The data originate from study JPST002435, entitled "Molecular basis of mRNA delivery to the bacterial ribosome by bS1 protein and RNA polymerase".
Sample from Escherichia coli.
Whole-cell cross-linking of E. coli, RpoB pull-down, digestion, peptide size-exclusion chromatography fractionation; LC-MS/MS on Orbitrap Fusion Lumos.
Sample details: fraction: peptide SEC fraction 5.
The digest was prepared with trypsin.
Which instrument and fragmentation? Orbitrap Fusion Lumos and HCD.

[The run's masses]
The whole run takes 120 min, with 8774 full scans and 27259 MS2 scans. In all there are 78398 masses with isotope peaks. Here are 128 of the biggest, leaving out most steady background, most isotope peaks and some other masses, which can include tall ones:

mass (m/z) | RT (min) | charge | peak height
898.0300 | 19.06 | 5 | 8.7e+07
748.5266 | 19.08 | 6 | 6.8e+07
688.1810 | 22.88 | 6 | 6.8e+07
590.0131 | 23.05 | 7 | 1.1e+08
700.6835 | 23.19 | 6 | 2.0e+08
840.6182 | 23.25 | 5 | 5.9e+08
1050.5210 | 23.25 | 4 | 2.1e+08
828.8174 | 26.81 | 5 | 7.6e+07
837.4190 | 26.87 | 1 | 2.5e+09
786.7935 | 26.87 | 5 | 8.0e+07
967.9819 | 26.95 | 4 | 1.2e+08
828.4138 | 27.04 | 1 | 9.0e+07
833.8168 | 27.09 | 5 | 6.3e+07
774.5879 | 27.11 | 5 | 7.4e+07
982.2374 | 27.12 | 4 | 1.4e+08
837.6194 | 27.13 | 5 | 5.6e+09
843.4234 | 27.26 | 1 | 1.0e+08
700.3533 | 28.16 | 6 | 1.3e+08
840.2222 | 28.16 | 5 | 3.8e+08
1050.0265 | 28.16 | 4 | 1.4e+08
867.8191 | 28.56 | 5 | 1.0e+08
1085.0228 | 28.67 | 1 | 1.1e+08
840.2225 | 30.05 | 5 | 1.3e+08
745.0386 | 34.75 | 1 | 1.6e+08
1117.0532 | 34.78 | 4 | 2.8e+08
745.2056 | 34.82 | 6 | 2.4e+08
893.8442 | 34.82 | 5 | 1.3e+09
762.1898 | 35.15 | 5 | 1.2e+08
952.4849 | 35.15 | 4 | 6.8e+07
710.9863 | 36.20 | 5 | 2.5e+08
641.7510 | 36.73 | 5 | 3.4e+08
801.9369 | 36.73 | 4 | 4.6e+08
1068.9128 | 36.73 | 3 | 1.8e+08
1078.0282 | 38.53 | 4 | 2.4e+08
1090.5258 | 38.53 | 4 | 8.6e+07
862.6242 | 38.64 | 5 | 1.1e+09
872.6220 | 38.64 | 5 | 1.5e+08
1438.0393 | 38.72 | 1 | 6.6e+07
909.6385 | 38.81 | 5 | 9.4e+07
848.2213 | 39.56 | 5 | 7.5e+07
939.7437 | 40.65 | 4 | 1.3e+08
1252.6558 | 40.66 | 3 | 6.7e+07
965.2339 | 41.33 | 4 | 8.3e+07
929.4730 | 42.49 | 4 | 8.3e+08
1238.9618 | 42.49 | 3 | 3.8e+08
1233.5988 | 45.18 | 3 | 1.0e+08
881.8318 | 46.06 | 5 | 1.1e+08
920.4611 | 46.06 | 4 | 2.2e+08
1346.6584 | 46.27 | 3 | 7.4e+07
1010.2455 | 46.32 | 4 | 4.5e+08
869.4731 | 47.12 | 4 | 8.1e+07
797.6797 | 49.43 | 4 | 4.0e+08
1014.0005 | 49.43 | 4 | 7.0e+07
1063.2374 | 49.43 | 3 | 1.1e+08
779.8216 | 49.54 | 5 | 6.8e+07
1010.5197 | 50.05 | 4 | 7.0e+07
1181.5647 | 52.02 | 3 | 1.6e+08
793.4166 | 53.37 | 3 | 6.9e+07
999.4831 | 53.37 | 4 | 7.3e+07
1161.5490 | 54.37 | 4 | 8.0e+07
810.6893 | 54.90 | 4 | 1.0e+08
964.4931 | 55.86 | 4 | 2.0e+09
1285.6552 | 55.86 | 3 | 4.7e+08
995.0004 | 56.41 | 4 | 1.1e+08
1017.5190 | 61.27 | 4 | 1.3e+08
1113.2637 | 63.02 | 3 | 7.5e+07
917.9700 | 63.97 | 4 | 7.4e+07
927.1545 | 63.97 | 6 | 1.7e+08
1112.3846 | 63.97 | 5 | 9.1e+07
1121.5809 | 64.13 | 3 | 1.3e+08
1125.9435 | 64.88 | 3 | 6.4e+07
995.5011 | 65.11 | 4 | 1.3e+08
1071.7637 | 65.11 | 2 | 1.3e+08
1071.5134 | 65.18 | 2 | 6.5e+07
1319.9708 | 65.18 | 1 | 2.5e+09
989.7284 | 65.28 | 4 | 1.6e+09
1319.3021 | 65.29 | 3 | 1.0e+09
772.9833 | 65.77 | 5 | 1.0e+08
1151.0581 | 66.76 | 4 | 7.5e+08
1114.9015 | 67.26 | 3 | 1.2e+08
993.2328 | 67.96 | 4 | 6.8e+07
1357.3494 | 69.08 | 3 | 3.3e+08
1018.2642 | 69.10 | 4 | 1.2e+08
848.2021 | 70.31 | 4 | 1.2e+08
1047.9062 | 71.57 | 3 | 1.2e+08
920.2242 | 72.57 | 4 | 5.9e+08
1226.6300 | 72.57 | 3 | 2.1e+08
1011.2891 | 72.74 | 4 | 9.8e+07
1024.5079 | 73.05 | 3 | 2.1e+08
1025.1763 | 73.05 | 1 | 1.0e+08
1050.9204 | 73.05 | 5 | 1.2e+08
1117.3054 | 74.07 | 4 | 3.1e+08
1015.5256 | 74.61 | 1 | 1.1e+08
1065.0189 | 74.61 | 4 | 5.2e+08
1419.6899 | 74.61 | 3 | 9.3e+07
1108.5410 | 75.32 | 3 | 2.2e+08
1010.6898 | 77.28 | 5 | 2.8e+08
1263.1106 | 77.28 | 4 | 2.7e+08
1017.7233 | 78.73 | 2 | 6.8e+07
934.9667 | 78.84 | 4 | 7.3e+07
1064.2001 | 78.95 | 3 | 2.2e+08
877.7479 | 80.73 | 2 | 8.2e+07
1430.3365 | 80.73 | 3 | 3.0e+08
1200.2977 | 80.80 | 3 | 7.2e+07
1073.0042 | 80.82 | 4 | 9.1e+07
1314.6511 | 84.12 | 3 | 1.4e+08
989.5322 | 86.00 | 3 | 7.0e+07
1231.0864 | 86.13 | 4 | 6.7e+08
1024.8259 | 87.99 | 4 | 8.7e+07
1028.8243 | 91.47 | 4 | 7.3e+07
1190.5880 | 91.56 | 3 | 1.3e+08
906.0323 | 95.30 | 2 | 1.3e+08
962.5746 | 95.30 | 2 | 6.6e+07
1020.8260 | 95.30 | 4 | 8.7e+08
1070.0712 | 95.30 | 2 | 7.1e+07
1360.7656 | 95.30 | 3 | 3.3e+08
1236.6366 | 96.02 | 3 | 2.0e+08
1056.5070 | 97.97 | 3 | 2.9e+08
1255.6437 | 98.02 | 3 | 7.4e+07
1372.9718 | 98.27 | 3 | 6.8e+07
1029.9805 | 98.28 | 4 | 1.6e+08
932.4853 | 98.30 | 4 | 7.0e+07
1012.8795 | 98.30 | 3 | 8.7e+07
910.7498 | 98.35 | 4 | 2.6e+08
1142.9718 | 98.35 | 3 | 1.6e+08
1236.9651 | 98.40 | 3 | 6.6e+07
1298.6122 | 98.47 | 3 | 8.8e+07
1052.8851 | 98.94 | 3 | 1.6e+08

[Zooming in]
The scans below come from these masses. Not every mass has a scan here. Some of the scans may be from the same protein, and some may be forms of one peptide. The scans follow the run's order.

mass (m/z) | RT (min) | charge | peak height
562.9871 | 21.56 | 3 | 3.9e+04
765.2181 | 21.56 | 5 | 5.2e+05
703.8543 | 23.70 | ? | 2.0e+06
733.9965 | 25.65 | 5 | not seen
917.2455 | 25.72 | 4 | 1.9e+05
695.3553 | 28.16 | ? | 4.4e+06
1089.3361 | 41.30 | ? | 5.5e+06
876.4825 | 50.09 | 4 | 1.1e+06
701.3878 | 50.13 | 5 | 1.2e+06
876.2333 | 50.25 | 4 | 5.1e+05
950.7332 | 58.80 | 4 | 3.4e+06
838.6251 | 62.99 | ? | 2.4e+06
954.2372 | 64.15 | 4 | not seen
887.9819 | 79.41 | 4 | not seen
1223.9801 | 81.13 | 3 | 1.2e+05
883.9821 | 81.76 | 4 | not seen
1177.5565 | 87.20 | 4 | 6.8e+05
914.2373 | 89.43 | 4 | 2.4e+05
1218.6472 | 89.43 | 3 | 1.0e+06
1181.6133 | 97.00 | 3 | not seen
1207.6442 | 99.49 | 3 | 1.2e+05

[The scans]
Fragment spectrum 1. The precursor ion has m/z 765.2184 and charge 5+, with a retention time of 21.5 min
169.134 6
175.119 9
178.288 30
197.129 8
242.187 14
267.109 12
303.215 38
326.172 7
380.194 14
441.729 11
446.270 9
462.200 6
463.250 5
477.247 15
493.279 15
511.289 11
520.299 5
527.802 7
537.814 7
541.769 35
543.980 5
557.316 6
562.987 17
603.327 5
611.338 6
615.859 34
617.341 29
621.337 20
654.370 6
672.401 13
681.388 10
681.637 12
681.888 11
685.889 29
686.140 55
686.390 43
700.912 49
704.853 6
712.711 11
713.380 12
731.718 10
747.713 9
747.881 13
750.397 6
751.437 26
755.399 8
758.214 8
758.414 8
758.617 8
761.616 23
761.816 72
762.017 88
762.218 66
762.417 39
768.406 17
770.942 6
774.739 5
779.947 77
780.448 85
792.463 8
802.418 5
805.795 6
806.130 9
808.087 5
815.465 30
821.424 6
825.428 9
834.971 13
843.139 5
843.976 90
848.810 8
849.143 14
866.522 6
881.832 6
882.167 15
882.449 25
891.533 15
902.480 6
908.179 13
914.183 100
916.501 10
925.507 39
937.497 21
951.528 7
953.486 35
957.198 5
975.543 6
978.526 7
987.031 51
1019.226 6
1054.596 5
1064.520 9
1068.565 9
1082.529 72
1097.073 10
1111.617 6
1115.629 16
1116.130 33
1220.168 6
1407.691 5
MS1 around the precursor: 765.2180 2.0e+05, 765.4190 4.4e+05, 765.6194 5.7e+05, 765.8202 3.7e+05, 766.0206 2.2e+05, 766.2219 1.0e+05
Hits:
1. EHLIQFGGAEPVEGKPIAVYGAGTGLGVAHLVHVDKR, 98%
From: Glucokinase (glk, P0A6V9)
Identified fragments: 175.119: y1 | 303.215: y2 | 654.370: y5 | 866.522: y7 | 537.814: y9^2 | 615.859: y11^2 | 672.401: y12^2 | 700.912: y13^2 | 751.437: y14^2 | 779.947: y15^2 | 520.299: y15^3 | 815.465: y16^2 | 543.980: y16^3 | 843.976: y17^2 | 562.987: y17^3 | 925.507: y18^2 | 617.341: y18^3 | 1115.629: y22^2 | 805.795: y24^3 | 848.810: y25^3 | 881.832: y26^3 | 914.183: y27^3 | 957.198: y28^3 | 267.109: b2 | 380.194: b3 | 493.279: b4 | 621.337: b5 | 768.406: b6 | 825.428: b7 | 882.449: b8 | 441.729: b8^2 | 953.486: b9 | 477.247: b9^2 | 1082.529: b10 | 541.769: b10^2 | 1407.691: b13 | 937.497: b18^2 | 987.031: b19^2 | 1068.565: b20^2 | 712.711: b20^3 | 1097.073: b21^2 | 731.718: b21^3 | 755.399: b22^3 | 808.087: b24^3 | 770.942: y15-18^2 | 834.971: y17-18^2 | 916.501: y18-18^2 | 603.327: b5-18 | 750.397: b6-18 | 1064.520: b10-18 | 978.526: b19-17^2 | 761.616: p-18^5 | 761.816: p-17^5 | 169.134: internal-PV-28 | 197.129: internal-PV | 326.172: internal-EPV | 511.289: internal-PVEGK | 762.017: p-17^5+i | 762.218: p-17^5+2i | 762.417: p-17^5+3i | 780.448: y15^2+i | 806.130: y24^3+i | 849.143: y25^3+i | 882.167: y26^3+i | 1116.130: y22^2+i

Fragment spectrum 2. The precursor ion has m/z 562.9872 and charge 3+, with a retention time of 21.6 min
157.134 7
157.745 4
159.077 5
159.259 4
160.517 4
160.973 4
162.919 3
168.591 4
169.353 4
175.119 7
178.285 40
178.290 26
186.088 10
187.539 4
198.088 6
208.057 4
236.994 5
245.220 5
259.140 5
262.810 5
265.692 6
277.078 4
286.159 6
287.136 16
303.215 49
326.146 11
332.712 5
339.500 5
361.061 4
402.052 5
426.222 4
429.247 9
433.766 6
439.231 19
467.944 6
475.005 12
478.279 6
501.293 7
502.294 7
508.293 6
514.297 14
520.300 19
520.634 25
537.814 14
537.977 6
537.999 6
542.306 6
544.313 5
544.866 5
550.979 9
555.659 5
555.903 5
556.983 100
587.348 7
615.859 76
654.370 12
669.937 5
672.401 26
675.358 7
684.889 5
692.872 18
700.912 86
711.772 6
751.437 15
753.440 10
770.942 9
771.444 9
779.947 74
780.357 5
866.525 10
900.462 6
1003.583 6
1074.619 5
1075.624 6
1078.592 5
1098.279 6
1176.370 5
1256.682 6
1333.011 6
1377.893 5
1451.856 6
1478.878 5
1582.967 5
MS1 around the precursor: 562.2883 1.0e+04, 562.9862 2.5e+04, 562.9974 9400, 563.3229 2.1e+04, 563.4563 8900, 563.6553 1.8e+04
Relative to scan 1, this peptide measures about 2135.12 Da lighter. The two peak together, so the shorter may have broken off the longer in the ion source. Recurring here: that scan's y7, y9^2, y11^2, y12^2, y13^2, y14^2, y15^2 and y15^3.
Hits:
1. GAGTGLGVAHLVHVDKR, 99%
From: Glucokinase (glk, P0A6V9)
Identified fragments: 175.119: y1 | 303.215: y2 | 654.370: y5 | 753.440: y6 | 866.525: y7 | 433.766: y7^2 | 1003.583: y8 | 502.294: y8^2 | 1074.619: y9 | 537.814: y9^2 | 587.348: y10^2 | 615.859: y11^2 | 672.401: y12^2 | 700.912: y13^2 | 751.437: y14^2 | 501.293: y14^3 | 779.947: y15^2 | 520.300: y15^3 | 186.088: b3 | 287.136: b4 | 692.872: b15^2 | 770.942: y15-18^2 | 326.146: b5-18 | 439.231: b6-18 | 508.293: b12-18^2 | 259.140: a4 | 556.983: p-18^3 | 159.077: internal-GT | 520.634: y15^3+i | 771.444: y15-18^2+i | 1075.624: y9+i

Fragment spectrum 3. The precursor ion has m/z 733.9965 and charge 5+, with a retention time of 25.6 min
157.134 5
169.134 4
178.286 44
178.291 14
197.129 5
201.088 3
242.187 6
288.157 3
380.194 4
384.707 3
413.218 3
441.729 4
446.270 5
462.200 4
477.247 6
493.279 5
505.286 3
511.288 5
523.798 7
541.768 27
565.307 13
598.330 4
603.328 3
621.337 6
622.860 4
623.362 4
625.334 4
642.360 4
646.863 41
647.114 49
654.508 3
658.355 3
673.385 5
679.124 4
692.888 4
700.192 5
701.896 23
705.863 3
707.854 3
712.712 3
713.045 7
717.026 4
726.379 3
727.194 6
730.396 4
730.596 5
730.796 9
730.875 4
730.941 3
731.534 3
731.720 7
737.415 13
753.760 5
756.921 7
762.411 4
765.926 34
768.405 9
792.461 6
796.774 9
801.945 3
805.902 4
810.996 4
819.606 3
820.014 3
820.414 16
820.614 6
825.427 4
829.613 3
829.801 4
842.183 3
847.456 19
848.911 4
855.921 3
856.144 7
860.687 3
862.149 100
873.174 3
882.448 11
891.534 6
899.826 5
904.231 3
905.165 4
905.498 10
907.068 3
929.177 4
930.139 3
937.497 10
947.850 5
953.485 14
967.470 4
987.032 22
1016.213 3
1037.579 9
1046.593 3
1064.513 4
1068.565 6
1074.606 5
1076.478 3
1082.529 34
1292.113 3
Compared with scan 1, the neutral mass is about 156.11 Da lighter. The peaks in common include that scan's b9^2, b10, b10^2, b18^2, b19^2, b20^2, b20^3 and b21^3. Shifted by that mass, divided by the ion's charge: scan 1's y13^2 to 622.860 (y12^2 here), y14^2 to 673.385 (y13^2 here), y15^2 to 701.896 (y14^2 here), y16^2 to 737.415 (y15^2 here), y17^2 to 765.926 (y16^2 here).
Hits:
1. EHLIQFGGAEPVEGKPIAVYGAGTGLGVAHLVHVDK, 98%
From: Glucokinase (glk, P0A6V9)
Identified fragments: 1074.606: y10 | 622.860: y12^2 | 673.385: y13^2 | 701.896: y14^2 | 737.415: y15^2 | 765.926: y16^2 | 847.456: y17^2 | 565.307: y17^3 | 598.330: y18^3 | 1037.579: y21^2 | 753.760: y23^3 | 796.774: y24^3 | 829.801: y25^3 | 862.149: y26^3 | 905.165: y27^3 | 947.850: y29^3 | 380.194: b3 | 493.279: b4 | 621.337: b5 | 768.405: b6 | 384.707: b6^2 | 825.427: b7 | 413.218: b7^2 | 882.448: b8 | 441.729: b8^2 | 953.485: b9 | 477.247: b9^2 | 1082.529: b10 | 541.768: b10^2 | 937.497: b18^2 | 625.334: b18^3 | 987.032: b19^2 | 658.355: b19^3 | 1068.565: b20^2 | 712.712: b20^3 | 731.720: b21^3 | 692.888: y14-18^2 | 756.921: y16-18^2 | 603.328: b5-18 | 1064.513: b10-18 | 730.396: p-18^5 | 730.596: p-17^5 | 169.134: internal-PV-28 | 197.129: internal-PV | 201.088: internal-AE | 511.288: internal-PVEGK | 623.362: y12^2+i | 713.045: b20^3+i | 730.796: p-17^5+i | 905.498: y27^3+i

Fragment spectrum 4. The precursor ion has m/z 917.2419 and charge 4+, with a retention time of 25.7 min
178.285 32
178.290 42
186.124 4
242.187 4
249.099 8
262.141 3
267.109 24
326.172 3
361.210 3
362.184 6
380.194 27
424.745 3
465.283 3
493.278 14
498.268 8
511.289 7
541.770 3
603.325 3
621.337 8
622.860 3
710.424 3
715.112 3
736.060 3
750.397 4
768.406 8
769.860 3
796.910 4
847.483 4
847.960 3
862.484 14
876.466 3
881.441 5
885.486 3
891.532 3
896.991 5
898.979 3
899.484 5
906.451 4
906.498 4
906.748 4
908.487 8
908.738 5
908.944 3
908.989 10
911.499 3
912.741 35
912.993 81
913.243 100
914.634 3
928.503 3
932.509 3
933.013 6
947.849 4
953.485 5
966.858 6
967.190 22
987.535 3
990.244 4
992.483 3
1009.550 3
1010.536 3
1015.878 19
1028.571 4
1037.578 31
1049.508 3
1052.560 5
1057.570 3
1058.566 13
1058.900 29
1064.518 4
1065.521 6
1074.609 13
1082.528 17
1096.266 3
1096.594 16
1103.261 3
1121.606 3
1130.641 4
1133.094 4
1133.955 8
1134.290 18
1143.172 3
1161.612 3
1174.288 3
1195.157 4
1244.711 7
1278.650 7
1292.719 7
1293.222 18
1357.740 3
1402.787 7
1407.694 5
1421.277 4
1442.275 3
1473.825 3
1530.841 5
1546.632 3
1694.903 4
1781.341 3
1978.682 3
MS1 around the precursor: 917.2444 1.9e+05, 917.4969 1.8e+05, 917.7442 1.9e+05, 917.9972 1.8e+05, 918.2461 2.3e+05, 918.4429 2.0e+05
The same neutral mass as scan 3, at another charge and at about the same time. The peaks in common include that scan's b6, b9, b10, b10^2, y10, y12^2, y21^2 and y29^3.
Hits:
1. EHLIQFGGAEPVEGKPIAVYGAGTGLGVAHLVHVDK, 99%
From: Glucokinase (glk, P0A6V9)
Identified fragments: 262.141: y2 | 361.210: y3 | 498.268: y4 | 710.424: y6 | 847.483: y7 | 1074.609: y10 | 1244.711: y12 | 622.860: y12^2 | 1402.787: y14 | 1473.825: y15 | 1530.841: y16 | 896.991: y18^2 | 932.509: y19^2 | 1037.578: y21^2 | 1292.719: y26^2 | 1421.277: y29^2 | 947.849: y29^3 | 966.858: y30^3 | 1015.878: y31^3 | 1058.566: y32^3 | 1096.266: y33^3 | 1133.955: y34^3 | 267.109: b2 | 380.194: b3 | 493.278: b4 | 621.337: b5 | 768.406: b6 | 953.485: b9 | 1082.528: b10 | 541.770: b10^2 | 1278.650: b12 | 1407.694: b13 | 796.910: b15^2 | 1028.571: y21-18^2 | 249.099: b2-18 | 362.184: b3-18 | 603.325: b5-18 | 750.397: b6-18 | 1064.518: b10-18 | 465.283: a4 | 912.741: p-18^4 | 912.993: p-17^4 | 186.124: internal-GK | 326.172: internal-EPV | 511.289: internal-PVEGK | 913.243: p-17^4+i | 933.013: y19^2+i | 1058.900: y32^3+i | 1134.290: y34^3+i | 1293.222: y26^2+i

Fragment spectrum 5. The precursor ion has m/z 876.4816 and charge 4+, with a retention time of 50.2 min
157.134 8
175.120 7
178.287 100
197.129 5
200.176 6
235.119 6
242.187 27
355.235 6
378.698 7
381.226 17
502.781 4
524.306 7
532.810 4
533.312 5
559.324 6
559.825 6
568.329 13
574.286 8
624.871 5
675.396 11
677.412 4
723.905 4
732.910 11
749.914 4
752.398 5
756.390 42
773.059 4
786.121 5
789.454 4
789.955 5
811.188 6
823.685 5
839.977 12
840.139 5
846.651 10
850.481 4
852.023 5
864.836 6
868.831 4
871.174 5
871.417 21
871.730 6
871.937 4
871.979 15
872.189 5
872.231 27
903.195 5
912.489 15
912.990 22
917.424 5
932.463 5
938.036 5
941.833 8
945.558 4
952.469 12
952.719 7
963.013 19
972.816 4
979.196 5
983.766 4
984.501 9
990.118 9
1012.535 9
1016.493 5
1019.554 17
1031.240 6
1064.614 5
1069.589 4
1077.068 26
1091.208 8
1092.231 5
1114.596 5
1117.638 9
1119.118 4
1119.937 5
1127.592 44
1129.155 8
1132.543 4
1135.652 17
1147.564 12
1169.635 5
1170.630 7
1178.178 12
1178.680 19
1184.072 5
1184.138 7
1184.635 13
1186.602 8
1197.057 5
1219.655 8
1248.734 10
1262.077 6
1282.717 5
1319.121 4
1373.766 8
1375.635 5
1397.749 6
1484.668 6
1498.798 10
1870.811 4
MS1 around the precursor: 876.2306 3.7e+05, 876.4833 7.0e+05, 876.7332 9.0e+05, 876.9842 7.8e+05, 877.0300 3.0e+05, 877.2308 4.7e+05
Hits:
1. LQLIHASSLTALTDITPRPQVVYLDPMFPHK selected as M+1, 90%
From: Ribosomal RNA small subunit methyltransferase J (rsmJ, P68568)
Identified fragments: 381.226: y3 | 756.390: y6 | 378.698: y6^2 | 871.417: y7 | 984.501: y8 | 1147.564: y9 | 574.286: y9^2 | 912.489: y15^2 | 963.013: y16^2 | 1019.554: y17^2 | 1077.068: y18^2 | 1127.592: y19^2 | 1184.138: y20^2 | 1219.655: y21^2 | 355.235: b3 | 850.481: b8 | 1064.614: b10 | 532.810: b10^2 | 1135.652: b11 | 568.329: b11^2 | 1248.734: b12 | 624.871: b12^2 | 675.396: b13^2 | 732.910: b14^2 | 789.454: b15^2 | 839.977: b16^2 | 1178.178: b22^2 | 840.139: b23^3 | 1373.766: b25^2 | 945.558: b9-18 | 1117.638: b11-18 | 559.324: b11-18^2 | 723.905: b14-18^2 | 871.730: p-18^4 | 871.979: p-17^4 | 235.119: internal-PH | 677.412: internal-PRPQVV | 533.312: b10^2+i | 559.825: b11-18^2+i | 789.955: b15^2+i | 872.231: p-17^4+i | 912.990: y15^2+i | 1178.680: b22^2+i | 1184.635: y20^2+i

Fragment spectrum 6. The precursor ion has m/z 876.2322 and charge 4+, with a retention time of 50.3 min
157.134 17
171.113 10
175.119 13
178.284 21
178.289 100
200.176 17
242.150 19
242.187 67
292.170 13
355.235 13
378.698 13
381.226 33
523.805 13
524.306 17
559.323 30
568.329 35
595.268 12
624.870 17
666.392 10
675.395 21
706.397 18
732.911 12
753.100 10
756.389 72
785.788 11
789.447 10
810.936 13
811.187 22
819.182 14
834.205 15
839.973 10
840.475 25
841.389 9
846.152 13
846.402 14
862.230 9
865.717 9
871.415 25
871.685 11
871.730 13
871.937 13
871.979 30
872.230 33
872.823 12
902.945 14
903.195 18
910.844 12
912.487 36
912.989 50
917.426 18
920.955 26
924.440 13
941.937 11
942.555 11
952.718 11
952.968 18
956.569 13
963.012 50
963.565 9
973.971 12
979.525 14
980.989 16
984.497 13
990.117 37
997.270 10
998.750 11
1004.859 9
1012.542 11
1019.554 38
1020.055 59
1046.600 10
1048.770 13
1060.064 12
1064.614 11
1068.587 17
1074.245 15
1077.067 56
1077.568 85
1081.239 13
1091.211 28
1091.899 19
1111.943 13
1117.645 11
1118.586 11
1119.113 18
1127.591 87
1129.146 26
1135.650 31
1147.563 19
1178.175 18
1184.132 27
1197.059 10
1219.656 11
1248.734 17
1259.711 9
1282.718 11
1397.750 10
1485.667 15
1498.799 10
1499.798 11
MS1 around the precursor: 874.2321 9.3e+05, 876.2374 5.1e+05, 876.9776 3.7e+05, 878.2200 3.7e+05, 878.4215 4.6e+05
Hits:
1. LQLIHASSLTALTDITPRPQVVYLDPMFPHK, 99%
From: Ribosomal RNA small subunit methyltransferase J (rsmJ, P68568)
Identified fragments: 381.226: y3 | 756.389: y6 | 378.698: y6^2 | 871.415: y7 | 984.497: y8 | 1147.563: y9 | 912.487: y15^2 | 963.012: y16^2 | 1019.554: y17^2 | 1077.067: y18^2 | 1127.591: y19^2 | 1184.132: y20^2 | 1219.656: y21^2 | 242.150: b2 | 355.235: b3 | 963.565: b9 | 1064.614: b10 | 1135.650: b11 | 568.329: b11^2 | 1248.734: b12 | 624.870: b12^2 | 675.395: b13^2 | 732.911: b14^2 | 789.447: b15^2 | 839.973: b16^2 | 1178.175: b22^2 | 785.788: b22^3 | 1259.711: b23^2 | 1118.586: y19-18^2 | 1046.600: b10-18 | 523.805: b10-18^2 | 1117.645: b11-18 | 559.323: b11-18^2 | 666.392: b13-18^2 | 871.730: p-18^4 | 871.979: p-17^4 | 872.230: p-17^4+i | 912.989: y15^2+i | 1020.055: y17^2+i | 1077.568: y18^2+i

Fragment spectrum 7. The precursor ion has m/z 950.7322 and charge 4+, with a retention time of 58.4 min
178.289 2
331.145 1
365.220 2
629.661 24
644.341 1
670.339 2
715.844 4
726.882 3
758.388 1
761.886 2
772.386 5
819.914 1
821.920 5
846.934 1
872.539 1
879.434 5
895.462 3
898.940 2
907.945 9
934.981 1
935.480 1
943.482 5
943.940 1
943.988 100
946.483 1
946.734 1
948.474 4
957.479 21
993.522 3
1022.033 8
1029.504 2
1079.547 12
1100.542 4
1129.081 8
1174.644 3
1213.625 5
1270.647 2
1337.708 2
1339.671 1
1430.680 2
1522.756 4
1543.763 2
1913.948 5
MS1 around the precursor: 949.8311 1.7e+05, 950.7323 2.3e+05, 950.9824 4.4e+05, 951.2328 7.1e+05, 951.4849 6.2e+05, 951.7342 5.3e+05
Hits:
1. VTTFGESHGLALGC(cam)IVDGVPPGIPLTEADLQHDLDR, 90%
From: Chorismate synthase (aroC, P12008)
Identified fragments: 1522.756: y13 | 761.886: y13^2 | 846.934: y15^2 | 895.462: y16^2 | 943.988: y17^2 | 629.661: y17^3 | 993.522: y18^2 | 1022.033: y19^2 | 1079.547: y20^2 | 1129.081: y21^2 | 1029.504: b10 | 1100.542: b11 | 1213.625: b12 | 1270.647: b13 | 1430.680: b14 | 715.844: b14^2 | 1543.763: b15 | 772.386: b15^2 | 821.920: b16^2 | 879.434: b17^2 | 907.945: b18^2 | 1913.948: b19 | 957.479: b19^2 | 934.981: y17-18^2 | 935.480: y17-17^2 | 898.940: b18-18^2 | 948.474: b19-18^2 | 946.483: p-17^4 | 331.145: internal-LGC(cam) | 365.220: internal-PPGI | 946.734: p-17^4+i

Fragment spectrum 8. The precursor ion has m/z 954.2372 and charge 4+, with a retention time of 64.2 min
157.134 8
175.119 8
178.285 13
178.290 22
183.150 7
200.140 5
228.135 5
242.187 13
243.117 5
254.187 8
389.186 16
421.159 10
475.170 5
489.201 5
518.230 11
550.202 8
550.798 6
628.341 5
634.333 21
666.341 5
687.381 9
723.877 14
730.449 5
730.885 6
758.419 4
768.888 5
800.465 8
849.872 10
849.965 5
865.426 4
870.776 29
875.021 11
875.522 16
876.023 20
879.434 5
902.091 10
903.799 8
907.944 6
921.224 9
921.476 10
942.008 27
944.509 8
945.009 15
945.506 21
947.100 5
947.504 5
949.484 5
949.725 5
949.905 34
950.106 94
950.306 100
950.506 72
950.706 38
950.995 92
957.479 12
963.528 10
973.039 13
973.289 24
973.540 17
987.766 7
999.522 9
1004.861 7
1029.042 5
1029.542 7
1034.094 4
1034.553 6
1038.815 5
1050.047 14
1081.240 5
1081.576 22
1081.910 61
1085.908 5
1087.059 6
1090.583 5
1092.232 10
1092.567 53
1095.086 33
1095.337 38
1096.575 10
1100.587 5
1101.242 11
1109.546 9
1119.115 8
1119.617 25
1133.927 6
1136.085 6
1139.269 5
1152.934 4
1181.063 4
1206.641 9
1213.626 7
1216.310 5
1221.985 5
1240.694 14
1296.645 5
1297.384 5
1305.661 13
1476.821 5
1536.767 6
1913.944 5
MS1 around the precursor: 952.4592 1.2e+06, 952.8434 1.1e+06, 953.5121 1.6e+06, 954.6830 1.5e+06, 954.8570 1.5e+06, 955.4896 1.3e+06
Hits:
1. VTTFGESHGLALGC(cam)IVDGVPPGIPLTE(me)ADLQHDLDR, 15%
2. VTTFGESHGLALGC(cam)IVDGVPPGIPLTEAD(me)LQHDLDR, 5%
3. VTTFGESHGLALGC(cam)IVDGVPPGIPLTEADLQHD(me)LDR, 5%
4. VTTFGESHGLALGC(cam)IVDGVPPGIPLTEADLQHDLD(me)R, 5%
The site of the modification is ambiguous.
From: Chorismate synthase (aroC, P12008), if the peptide is right
Identified fragments for the first candidate: 175.119: y1 | 1536.767: y13 | 768.888: y13^2 | 950.995: y17^2 | 634.333: y17^3 | 1029.042: y19^2 | 1136.085: y21^2 | 1213.626: b12 | 879.434: b17^2 | 907.944: b18^2 | 1913.944: b19 | 957.479: b19^2 | 1029.542: y19^2+i

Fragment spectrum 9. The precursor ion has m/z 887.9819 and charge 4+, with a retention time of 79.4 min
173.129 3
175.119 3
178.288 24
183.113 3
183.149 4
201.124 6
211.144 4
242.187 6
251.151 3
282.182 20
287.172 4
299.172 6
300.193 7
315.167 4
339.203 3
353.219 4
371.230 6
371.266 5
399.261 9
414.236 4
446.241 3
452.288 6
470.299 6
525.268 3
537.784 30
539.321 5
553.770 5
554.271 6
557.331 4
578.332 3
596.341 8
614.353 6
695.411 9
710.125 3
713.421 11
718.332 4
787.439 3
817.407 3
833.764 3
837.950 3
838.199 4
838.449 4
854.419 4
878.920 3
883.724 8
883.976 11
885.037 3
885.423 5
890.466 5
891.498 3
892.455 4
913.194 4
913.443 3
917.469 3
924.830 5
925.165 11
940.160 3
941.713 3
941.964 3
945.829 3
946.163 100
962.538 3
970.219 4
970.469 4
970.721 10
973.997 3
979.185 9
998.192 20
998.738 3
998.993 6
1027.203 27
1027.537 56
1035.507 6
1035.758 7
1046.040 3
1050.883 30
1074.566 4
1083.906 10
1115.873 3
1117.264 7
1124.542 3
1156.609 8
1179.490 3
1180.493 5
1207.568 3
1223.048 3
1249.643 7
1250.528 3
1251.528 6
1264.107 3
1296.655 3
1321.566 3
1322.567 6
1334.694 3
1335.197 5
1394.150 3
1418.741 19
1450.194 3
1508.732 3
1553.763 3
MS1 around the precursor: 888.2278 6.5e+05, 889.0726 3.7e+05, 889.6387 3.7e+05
Hits:
1. VTVVASGVPAGLGEPVFDRLDADIAHALM(ox)SINAVK, 90%
From: Chorismate synthase (aroC, P12008)
Identified fragments: 891.498: y8 | 962.538: y9 | 1156.609: y21^2 | 1249.643: y23^2 | 1334.694: y25^2 | 1418.741: y27^2 | 946.163: y27^3 | 979.185: y28^3 | 998.192: y29^3 | 1027.203: y30^3 | 1050.883: y31^3 | 1083.906: y32^3 | 837.950: y33^4 | 201.124: b2 | 300.193: b3 | 399.261: b4 | 470.299: b5 | 557.331: b6 | 614.353: b7 | 713.421: b8 | 414.236: y4-17 | 183.113: b2-18 | 282.182: b3-18 | 452.288: b5-18 | 539.321: b6-18 | 596.341: b7-18 | 695.411: b8-18 | 173.129: a2 | 371.266: a4 | 883.724: p-17^4 | 299.172: internal-INA | 315.167: internal-SIN | 339.203: internal-PAGL | 371.230: internal-TVVA | 525.268: internal-PAGLGE | 838.199: y33^4+i | 838.449: y33^4+2i | 883.976: p-17^4+i | 1027.537: y30^3+i | 1335.197: y25^2+i

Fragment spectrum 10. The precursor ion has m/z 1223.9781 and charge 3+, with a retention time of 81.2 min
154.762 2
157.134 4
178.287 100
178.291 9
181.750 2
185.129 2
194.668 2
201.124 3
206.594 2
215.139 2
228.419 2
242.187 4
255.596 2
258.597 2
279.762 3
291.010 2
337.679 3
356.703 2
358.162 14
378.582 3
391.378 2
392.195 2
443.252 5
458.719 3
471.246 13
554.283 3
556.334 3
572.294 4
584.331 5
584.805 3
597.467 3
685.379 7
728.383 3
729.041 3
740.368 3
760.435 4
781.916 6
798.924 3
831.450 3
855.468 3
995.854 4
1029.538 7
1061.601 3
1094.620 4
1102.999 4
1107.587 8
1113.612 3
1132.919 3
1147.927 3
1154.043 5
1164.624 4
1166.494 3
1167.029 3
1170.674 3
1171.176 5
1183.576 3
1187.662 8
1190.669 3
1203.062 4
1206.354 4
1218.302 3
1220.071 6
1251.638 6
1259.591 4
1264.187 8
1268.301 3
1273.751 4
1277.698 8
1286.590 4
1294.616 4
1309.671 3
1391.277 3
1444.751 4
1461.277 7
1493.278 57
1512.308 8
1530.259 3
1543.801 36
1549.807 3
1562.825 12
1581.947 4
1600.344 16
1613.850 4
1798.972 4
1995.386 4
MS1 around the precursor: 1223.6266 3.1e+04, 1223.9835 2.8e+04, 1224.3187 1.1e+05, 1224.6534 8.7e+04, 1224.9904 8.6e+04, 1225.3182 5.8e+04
Hits:
1. LEDIITPM(ox)DVSIIGC(cam)VVNGPGEALVSTLGVTGGNKK, 90%
From: 4-hydroxy-3-methylbut-2-en-1-yl diphosphate synthase (flavodoxin) (ispG, P62622)
Identified fragments: 760.435: y8 | 1061.601: y11 | 1273.751: y13 | 1798.972: y19 | 1107.587: y23^2 | 1264.187: y26^2 | 1444.751: y29^2 | 1493.278: y30^2 | 1543.801: y31^2 | 1600.344: y32^2 | 358.162: b3 | 471.246: b4 | 584.331: b5 | 685.379: b6 | 1461.277: y30-64^2 | 215.139: a2 | 443.252: a4 | 556.334: a5 | 1218.302: p-17^3

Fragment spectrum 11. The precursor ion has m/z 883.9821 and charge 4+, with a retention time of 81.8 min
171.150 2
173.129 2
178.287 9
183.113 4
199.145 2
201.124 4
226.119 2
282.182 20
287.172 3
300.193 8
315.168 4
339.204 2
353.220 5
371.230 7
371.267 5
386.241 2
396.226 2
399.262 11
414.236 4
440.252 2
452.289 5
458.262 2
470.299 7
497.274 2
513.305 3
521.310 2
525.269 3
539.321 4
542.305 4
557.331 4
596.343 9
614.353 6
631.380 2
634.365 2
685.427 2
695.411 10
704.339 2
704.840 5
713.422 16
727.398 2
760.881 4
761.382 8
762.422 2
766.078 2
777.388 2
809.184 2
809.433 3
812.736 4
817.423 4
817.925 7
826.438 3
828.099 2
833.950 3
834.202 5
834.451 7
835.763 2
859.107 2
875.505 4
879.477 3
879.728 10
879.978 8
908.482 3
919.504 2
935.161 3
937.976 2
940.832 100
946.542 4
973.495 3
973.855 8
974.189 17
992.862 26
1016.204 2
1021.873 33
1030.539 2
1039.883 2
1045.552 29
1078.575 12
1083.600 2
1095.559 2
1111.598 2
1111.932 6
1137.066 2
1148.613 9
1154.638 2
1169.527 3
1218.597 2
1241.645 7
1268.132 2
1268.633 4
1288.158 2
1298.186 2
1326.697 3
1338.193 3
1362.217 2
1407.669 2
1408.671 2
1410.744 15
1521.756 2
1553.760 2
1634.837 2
Relative to scan 9, this peptide measures about 16.00 Da lighter. The peaks in common include scan 9's b2, b3, b4, b5, b6, b7 and b8. Moved by the same mass, divided by the ion's charge: that scan's y8 to 875.505, y9 to 946.542, y21^2 to 1148.613, y23^2 to 1241.645, y25^2 to 1326.697.
Hits:
1. VTVVASGVPAGLGEPVFDRLDADIAHALMSINAVK, 99%
From: Chorismate synthase (aroC, P12008)
Identified fragments: 631.380: y6 | 762.422: y7 | 875.505: y8 | 946.542: y9 | 1083.600: y10 | 542.305: y10^2 | 1154.638: y11 | 634.365: y12^2 | 727.398: y14^2 | 919.504: y17^2 | 1148.613: y21^2 | 766.078: y21^3 | 1241.645: y23^2 | 828.099: y23^3 | 1298.186: y24^2 | 1326.697: y25^2 | 1362.217: y26^2 | 908.482: y26^3 | 1410.744: y27^2 | 940.832: y27^3 | 973.855: y28^3 | 992.862: y29^3 | 1021.873: y30^3 | 1045.552: y31^3 | 1078.575: y32^3 | 809.184: y32^4 | 1111.598: y33^3 | 833.950: y33^4 | 201.124: b2 | 300.193: b3 | 399.262: b4 | 470.299: b5 | 557.331: b6 | 614.353: b7 | 713.422: b8 | 414.236: y4-17 | 183.113: b2-18 | 282.182: b3-18 | 452.289: b5-18 | 539.321: b6-18 | 596.343: b7-18 | 695.411: b8-18 | 173.129: a2 | 371.267: a4 | 685.427: a8 | 879.477: p-18^4 | 879.728: p-17^4 | 171.150: internal-VV-28 | 199.145: internal-VV | 226.119: internal-PAG | 315.168: internal-SIN | 339.204: internal-PAGL | 371.230: internal-TVVA | 396.226: internal-PAGLG | 525.269: internal-PAGLGE | 809.433: y32^4+i | 834.202: y33^4+i | 834.451: y33^4+2i | 879.978: p-17^4+i | 974.189: y28^3+i | 1111.932: y33^3+i

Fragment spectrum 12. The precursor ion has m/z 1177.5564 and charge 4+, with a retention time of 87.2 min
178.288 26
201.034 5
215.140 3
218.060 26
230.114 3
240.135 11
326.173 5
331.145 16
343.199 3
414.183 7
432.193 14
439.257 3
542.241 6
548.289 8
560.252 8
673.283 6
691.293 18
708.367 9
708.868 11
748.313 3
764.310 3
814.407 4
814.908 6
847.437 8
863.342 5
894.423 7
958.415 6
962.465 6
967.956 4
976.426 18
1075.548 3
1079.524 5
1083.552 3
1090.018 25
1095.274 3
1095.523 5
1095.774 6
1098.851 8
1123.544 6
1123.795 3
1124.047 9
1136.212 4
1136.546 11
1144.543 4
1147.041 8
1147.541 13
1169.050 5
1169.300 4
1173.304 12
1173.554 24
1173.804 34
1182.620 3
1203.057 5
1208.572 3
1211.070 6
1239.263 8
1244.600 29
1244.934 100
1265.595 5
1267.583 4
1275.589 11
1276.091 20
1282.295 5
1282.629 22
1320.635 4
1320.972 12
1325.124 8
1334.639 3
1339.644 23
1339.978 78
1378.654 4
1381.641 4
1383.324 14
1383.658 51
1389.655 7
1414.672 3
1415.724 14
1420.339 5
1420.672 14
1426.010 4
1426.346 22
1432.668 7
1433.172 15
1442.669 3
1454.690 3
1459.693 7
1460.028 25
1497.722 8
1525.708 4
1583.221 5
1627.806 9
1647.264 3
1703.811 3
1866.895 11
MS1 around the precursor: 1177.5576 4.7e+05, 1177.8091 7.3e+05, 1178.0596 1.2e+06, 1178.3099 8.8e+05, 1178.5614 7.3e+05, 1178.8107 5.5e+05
Hits:
1. GC(cam)LTQMGDIPLDIKDWSQVEQNPFFC(cam)PDPDKIDALDELMR, 99%
From: Chorismate synthase (aroC, P12008)
Identified fragments: 548.289: y4 | 847.437: y7 | 962.465: y8 | 1075.548: y9 | 1415.724: y12 | 708.367: y12^2 | 1627.806: y14 | 814.407: y14^2 | 894.423: y15^2 | 967.956: y16^2 | 1090.018: y18^2 | 1147.041: y19^2 | 1211.070: y20^2 | 1275.589: y21^2 | 1325.124: y22^2 | 1432.668: y24^2 | 1525.708: y25^2 | 1583.221: y26^2 | 1647.264: y27^2 | 1703.811: y28^2 | 1136.212: y28^3 | 1244.600: y31^3 | 1282.295: y32^3 | 1320.635: y33^3 | 1339.644: y34^3 | 1383.324: y35^3 | 1426.010: y36^3 | 1459.693: y37^3 | 218.060: b2 | 331.145: b3 | 432.193: b4 | 560.252: b5 | 691.293: b6 | 748.313: b7 | 863.342: b8 | 976.426: b9 | 1414.672: b13 | 1079.524: b19^2 | 414.183: b4-18 | 542.241: b5-18 | 673.283: b6-18 | 958.415: b9-18 | 1378.654: b24-17^2 | 1173.304: p-17^4 | 326.173: internal-DIP | 343.199: internal-LTQ | 439.257: internal-DIPL | 764.310: internal-PFFC(cam)PD | 708.868: y12^2+i | 814.908: y14^2+i | 1136.546: y28^3+i | 1147.541: y19^2+i | 1173.554: p-17^4+i | 1173.804: p-17^4+2i | 1244.934: y31^3+i | 1276.091: y21^2+i | 1320.972: y33^3+i | 1339.978: y34^3+i | 1383.658: y35^3+i | 1433.172: y24^2+i | 1460.028: y37^3+i

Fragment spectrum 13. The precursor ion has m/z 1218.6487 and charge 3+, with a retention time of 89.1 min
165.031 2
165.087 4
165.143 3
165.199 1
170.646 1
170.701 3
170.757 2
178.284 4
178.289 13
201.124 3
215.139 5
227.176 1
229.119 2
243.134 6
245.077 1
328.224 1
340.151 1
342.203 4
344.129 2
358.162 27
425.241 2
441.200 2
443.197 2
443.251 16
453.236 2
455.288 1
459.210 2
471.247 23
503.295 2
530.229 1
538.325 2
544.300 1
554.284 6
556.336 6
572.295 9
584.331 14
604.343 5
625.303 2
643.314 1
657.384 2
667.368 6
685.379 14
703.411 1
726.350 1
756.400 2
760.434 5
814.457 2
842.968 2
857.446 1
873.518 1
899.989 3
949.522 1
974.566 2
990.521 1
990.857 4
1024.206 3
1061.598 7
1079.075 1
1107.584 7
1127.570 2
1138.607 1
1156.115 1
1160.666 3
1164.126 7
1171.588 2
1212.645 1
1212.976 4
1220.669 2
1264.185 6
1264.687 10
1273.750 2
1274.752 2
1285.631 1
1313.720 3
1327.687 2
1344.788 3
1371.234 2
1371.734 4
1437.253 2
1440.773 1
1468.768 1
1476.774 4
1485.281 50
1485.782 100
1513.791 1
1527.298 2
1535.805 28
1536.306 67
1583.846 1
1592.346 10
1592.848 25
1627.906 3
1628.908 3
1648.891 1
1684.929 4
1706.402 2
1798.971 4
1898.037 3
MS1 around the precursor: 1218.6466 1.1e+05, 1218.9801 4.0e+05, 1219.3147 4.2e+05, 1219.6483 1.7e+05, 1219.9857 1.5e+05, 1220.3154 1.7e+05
Against scan 10, this peptide measures about 15.99 Da lighter. Shared peaks include that scan's b5, b6, y8, y11, y13, y19, y23^2 and y26^2. Moved by the same mass, divided by the ion's charge: that scan's y30^2 to 1485.281, y31^2 to 1535.805, y32^2 to 1592.346.
Hits:
1. LEDIITPMDVSIIGC(cam)VVNGPGEALVSTLGVTGGNKK, 99%
From: 4-hydroxy-3-methylbut-2-en-1-yl diphosphate synthase (flavodoxin) (ispG, P62622)
Identified fragments: 503.295: y5 | 604.343: y6 | 703.411: y7 | 760.434: y8 | 873.518: y9 | 974.566: y10 | 1061.598: y11 | 1160.666: y12 | 1273.750: y13 | 1344.788: y14 | 1627.906: y17 | 814.457: y17^2 | 1684.929: y18 | 842.968: y18^2 | 1798.971: y19 | 899.989: y19^2 | 1898.037: y20 | 949.522: y20^2 | 1079.075: y22^2 | 1107.584: y23^2 | 1164.126: y24^2 | 1220.669: y25^2 | 1264.185: y26^2 | 1313.720: y27^2 | 1371.234: y28^2 | 1485.281: y30^2 | 1535.805: y31^2 | 1592.346: y32^2 | 1648.891: y33^2 | 1706.402: y34^2 | 243.134: b2 | 358.162: b3 | 471.247: b4 | 584.331: b5 | 685.379: b6 | 1127.570: b10 | 1327.687: b12 | 1440.773: b13 | 1476.774: y30-17^2 | 1527.298: y31-17^2 | 1583.846: y32-17^2 | 340.151: b3-18 | 453.236: b4-18 | 667.368: b6-18 | 215.139: a2 | 443.251: a4 | 556.336: a5 | 657.384: a6 | 1212.645: p-18^3 | 1212.976: p-17^3 | 201.124: internal-SI | 227.176: internal-II | 229.119: internal-DI | 245.077: internal-ED | 328.224: internal-IIT | 342.203: internal-DII | 344.129: internal-PMD | 443.197: internal-PMDV | 530.229: internal-PMDVS | 643.314: internal-PMDVSI | 1264.687: y26^2+i | 1274.752: y13+i | 1371.734: y28^2+i | 1485.782: y30^2+i | 1536.306: y31^2+i | 1592.848: y32^2+i | 1628.908: y17+i

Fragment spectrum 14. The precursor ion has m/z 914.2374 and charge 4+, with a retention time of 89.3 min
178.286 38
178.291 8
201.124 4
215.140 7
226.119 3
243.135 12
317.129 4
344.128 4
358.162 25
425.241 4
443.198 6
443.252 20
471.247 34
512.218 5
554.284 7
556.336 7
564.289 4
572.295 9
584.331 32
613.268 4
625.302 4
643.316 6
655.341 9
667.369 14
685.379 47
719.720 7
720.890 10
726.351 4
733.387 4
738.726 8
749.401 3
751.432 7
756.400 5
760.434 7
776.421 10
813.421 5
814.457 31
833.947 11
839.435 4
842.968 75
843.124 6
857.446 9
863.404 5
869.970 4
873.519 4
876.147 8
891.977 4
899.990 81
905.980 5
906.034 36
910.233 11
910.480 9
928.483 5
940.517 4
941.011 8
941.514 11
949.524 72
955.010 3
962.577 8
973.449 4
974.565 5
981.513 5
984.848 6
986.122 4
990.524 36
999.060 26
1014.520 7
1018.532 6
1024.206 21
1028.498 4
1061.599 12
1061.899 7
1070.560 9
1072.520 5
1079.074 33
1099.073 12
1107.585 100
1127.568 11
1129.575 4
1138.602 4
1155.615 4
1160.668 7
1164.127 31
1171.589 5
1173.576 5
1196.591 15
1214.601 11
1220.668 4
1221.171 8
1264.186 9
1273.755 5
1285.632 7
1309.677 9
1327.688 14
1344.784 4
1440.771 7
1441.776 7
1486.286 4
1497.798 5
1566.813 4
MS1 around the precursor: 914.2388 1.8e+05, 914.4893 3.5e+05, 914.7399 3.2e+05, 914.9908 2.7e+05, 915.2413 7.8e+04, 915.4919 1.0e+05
Same neutral mass as scan 13, at another charge and at about the same time. Recurring here: that scan's y18^2, y19^2, y20^2, y22^2, y23^2, y24^2, y25^2 and y26^2.
Hits:
1. LEDIITPMDVSIIGC(cam)VVNGPGEALVSTLGVTGGNKK, 99%
From: 4-hydroxy-3-methylbut-2-en-1-yl diphosphate synthase (flavodoxin) (ispG, P62622)
Identified fragments: 760.434: y8 | 873.519: y9 | 974.565: y10 | 1061.599: y11 | 1160.668: y12 | 1273.755: y13 | 1344.784: y14 | 814.457: y17^2 | 842.968: y18^2 | 899.990: y19^2 | 949.524: y20^2 | 999.060: y21^2 | 1079.074: y22^2 | 719.720: y22^3 | 1107.585: y23^2 | 738.726: y23^3 | 1164.127: y24^2 | 776.421: y24^3 | 1220.668: y25^2 | 1264.186: y26^2 | 843.124: y26^3 | 876.147: y27^3 | 990.524: y30^3 | 1024.206: y31^3 | 1061.899: y32^3 | 243.135: b2 | 358.162: b3 | 471.247: b4 | 584.331: b5 | 685.379: b6 | 1028.498: b9 | 1127.568: b10 | 1214.601: b11 | 1327.688: b12 | 1440.771: b13 | 1497.798: b14 | 940.517: y20-18^2 | 941.011: y20-17^2 | 1070.560: y22-17^2 | 1099.073: y23-17^2 | 1155.615: y24-17^2 | 667.369: b6-18 | 1196.591: b11-18 | 1309.677: b12-18 | 215.140: a2 | 443.252: a4 | 556.336: a5 | 201.124: internal-SI | 317.129: internal-GC(cam)V | 344.128: internal-PMD | 443.198: internal-PMDV | 643.316: internal-PMDVSI | 941.514: y20-17^2+i | 1221.171: y25^2+i | 1441.776: b13+i

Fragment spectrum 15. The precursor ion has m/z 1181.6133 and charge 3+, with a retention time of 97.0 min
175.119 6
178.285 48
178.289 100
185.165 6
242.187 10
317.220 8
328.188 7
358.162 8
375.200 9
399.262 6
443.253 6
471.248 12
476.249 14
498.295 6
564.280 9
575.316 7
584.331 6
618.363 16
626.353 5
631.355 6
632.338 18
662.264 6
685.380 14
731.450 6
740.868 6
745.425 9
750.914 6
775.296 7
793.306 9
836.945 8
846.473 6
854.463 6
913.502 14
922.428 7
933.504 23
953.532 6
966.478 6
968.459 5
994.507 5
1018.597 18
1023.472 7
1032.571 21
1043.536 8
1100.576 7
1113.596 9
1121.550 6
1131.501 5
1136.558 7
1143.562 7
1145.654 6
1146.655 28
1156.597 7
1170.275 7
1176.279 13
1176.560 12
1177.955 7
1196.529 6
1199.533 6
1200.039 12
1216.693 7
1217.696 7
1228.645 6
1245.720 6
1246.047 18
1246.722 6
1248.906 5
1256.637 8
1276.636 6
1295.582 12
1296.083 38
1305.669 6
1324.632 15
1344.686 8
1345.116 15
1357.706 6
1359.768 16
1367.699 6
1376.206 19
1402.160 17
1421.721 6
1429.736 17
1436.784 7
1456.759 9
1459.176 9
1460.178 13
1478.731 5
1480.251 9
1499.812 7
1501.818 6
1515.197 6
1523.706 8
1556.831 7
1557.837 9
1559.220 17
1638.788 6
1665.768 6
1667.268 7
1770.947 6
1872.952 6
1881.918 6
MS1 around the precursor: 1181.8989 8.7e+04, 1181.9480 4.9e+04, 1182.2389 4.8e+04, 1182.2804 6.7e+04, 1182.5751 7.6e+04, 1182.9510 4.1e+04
Compared with scan 10, this peptide measures about 127.09 Da lighter. The peaks in common include scan 10's b3, b4, b5 and b6. Moved by the same mass, divided by the ion's charge: that scan's y30^2 to 1429.736 (y29^2 here), y31^2 to 1480.251 (y30^2 here).
Hits:
1. LEDIITPM(ox)DVSIIGC(cam)VVN(deam)GPGEALVSTLGVTGGNK, 70%
2. LEDIITPM(ox)DVSIIGC(cam)VVNGPGEALVSTLGVTGGNK selected as M+1, 20%
A deamidated peptide is hard to tell from a heavier isotope of the unmodified one.
From: 4-hydroxy-3-methylbut-2-en-1-yl diphosphate synthase (flavodoxin) (ispG, P62622)
Identified fragments for the first candidate: 375.200: y4 | 476.249: y5 | 575.316: y6 | 632.338: y7 | 745.425: y8 | 846.473: y9 | 933.504: y10 | 1032.571: y11 | 1145.654: y12 | 1216.693: y13 | 1499.812: y16 | 1556.831: y17 | 1770.947: y19 | 1100.576: y23^2 | 1429.736: y29^2 | 1480.251: y30^2 | 358.162: b3 | 471.248: b4 | 584.331: b5 | 685.380: b6 | 1143.562: b10 | 1456.759: b13 | 443.253: a4 | 1217.696: y13+i | 1557.837: y17+i

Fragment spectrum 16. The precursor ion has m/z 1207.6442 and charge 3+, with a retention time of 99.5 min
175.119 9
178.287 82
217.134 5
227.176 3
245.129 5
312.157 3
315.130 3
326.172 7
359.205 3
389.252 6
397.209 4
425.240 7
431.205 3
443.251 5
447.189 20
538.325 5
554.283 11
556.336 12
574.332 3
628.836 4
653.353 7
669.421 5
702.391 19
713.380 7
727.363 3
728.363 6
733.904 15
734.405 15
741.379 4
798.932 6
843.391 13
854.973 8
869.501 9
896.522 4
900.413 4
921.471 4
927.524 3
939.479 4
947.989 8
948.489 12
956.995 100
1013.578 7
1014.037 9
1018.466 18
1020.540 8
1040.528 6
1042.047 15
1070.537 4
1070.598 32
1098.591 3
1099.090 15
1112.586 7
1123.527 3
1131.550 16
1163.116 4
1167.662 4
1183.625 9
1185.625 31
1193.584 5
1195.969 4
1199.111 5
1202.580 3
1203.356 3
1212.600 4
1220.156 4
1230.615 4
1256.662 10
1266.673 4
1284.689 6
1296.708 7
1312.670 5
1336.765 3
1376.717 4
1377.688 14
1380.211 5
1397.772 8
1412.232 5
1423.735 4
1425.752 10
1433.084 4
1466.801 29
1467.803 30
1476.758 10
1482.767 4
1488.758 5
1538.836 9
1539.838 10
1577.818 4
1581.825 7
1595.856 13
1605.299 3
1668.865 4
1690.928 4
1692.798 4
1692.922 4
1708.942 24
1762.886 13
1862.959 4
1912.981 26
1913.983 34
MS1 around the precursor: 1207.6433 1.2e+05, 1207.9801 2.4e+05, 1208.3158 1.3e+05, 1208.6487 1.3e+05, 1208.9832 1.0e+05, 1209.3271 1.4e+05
Hits:
1. IIDTLIEAGADALELGIPFSDPLADGPTIQNATLR, 99%
From: Tryptophan synthase alpha chain (trpA, P0A877)
Identified fragments: 175.119: y1 | 389.252: y3 | 574.332: y5 | 702.391: y6 | 1013.578: y9 | 1070.598: y10 | 1185.625: y11 | 1256.662: y12 | 628.836: y12^2 | 1466.801: y14 | 733.904: y14^2 | 1581.825: y15 | 1668.865: y16 | 1912.981: y18 | 956.995: y18^2 | 1042.047: y20^2 | 1098.591: y21^2 | 1163.116: y22^2 | 1376.717: y27^2 | 1412.232: y28^2 | 1476.758: y29^2 | 227.176: b2 | 443.251: b4 | 556.336: b5 | 669.421: b6 | 869.501: b8 | 1112.586: b11 | 1183.625: b12 | 1296.708: b13 | 1425.752: b14 | 1538.836: b15 | 1595.856: b16 | 1708.942: b17 | 947.989: y18-18^2 | 948.489: y18-17^2 | 425.240: b4-18 | 538.325: b5-18 | 1690.928: b17-18 | 217.134: internal-PF-28 | 245.129: internal-PF | 315.130: internal-AGAD | 326.172: internal-DPL | 397.209: internal-DPLA | 447.189: internal-PFSD | 734.405: y14^2+i | 1467.803: y14+i | 1539.838: b15+i | 1913.983: y18+i

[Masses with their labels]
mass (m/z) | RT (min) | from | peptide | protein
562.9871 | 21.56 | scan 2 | GAGTGLGVAHLVHVDKR | glk
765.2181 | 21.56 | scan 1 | EHLIQFGGAEPVEGKPIAVYGAGTGLGVAHLVHVDKR | glk
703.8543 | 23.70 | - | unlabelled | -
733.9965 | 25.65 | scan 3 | EHLIQFGGAEPVEGKPIAVYGAGTGLGVAHLVHVDK | glk
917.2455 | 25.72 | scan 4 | EHLIQFGGAEPVEGKPIAVYGAGTGLGVAHLVHVDK | glk
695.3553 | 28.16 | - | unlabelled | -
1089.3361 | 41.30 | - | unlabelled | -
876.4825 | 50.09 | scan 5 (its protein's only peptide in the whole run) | LQLIHASSLTALTDITPRPQVVYLDPMFPHK selected as M+1 | rsmJ (rests on one peptide)
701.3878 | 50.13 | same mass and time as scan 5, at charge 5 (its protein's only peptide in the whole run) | LQLIHASSLTALTDITPRPQVVYLDPMFPHK selected as M+1 | rsmJ (rests on one peptide)
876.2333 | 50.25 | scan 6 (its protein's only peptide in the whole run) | LQLIHASSLTALTDITPRPQVVYLDPMFPHK | rsmJ (rests on one peptide)
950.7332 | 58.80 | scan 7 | VTTFGESHGLALGC(cam)IVDGVPPGIPLTEADLQHDLDR | aroC
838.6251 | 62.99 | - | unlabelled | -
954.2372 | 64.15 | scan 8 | VTTFGESHGLALGC(cam)IVDGVPPGIPLTE(me)ADLQHDLDR (only a guess) | aroC, if the peptide is right
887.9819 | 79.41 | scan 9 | VTVVASGVPAGLGEPVFDRLDADIAHALM(ox)SINAVK | aroC
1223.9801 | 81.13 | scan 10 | LEDIITPM(ox)DVSIIGC(cam)VVNGPGEALVSTLGVTGGNKK | ispG
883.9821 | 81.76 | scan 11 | VTVVASGVPAGLGEPVFDRLDADIAHALMSINAVK | aroC
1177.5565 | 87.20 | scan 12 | GC(cam)LTQMGDIPLDIKDWSQVEQNPFFC(cam)PDPDKIDALDELMR | aroC
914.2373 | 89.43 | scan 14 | LEDIITPMDVSIIGC(cam)VVNGPGEALVSTLGVTGGNKK | ispG
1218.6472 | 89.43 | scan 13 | LEDIITPMDVSIIGC(cam)VVNGPGEALVSTLGVTGGNKK | ispG
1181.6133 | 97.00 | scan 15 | LEDIITPM(ox)DVSIIGC(cam)VVN(deam)GPGEALVSTLGVTGGNK (uncertain) | ispG
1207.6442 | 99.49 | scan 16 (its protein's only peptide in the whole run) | IIDTLIEAGADALELGIPFSDPLADGPTIQNATLR | trpA (rests on one peptide)

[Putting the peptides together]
- Scans 1, 2, 3 and 4: 3 peptides of Glucokinase (glk, P0A6V9). These scans cover residues 114-150 of its 321 residues.
- Scans 7, 9, 11 and 12: 3 peptides of Chorismate synthase (aroC, P12008). These scans cover residues 12-47, 155-194 and 207-241 of its 361 residues. Scan 8 may belong here too.
- Scans 10, 13, 14 and 15: 2 peptides of 4-hydroxy-3-methylbut-2-en-1-yl diphosphate synthase (flavodoxin) (ispG, P62622). These scans cover residues 291-326 of its 372 residues.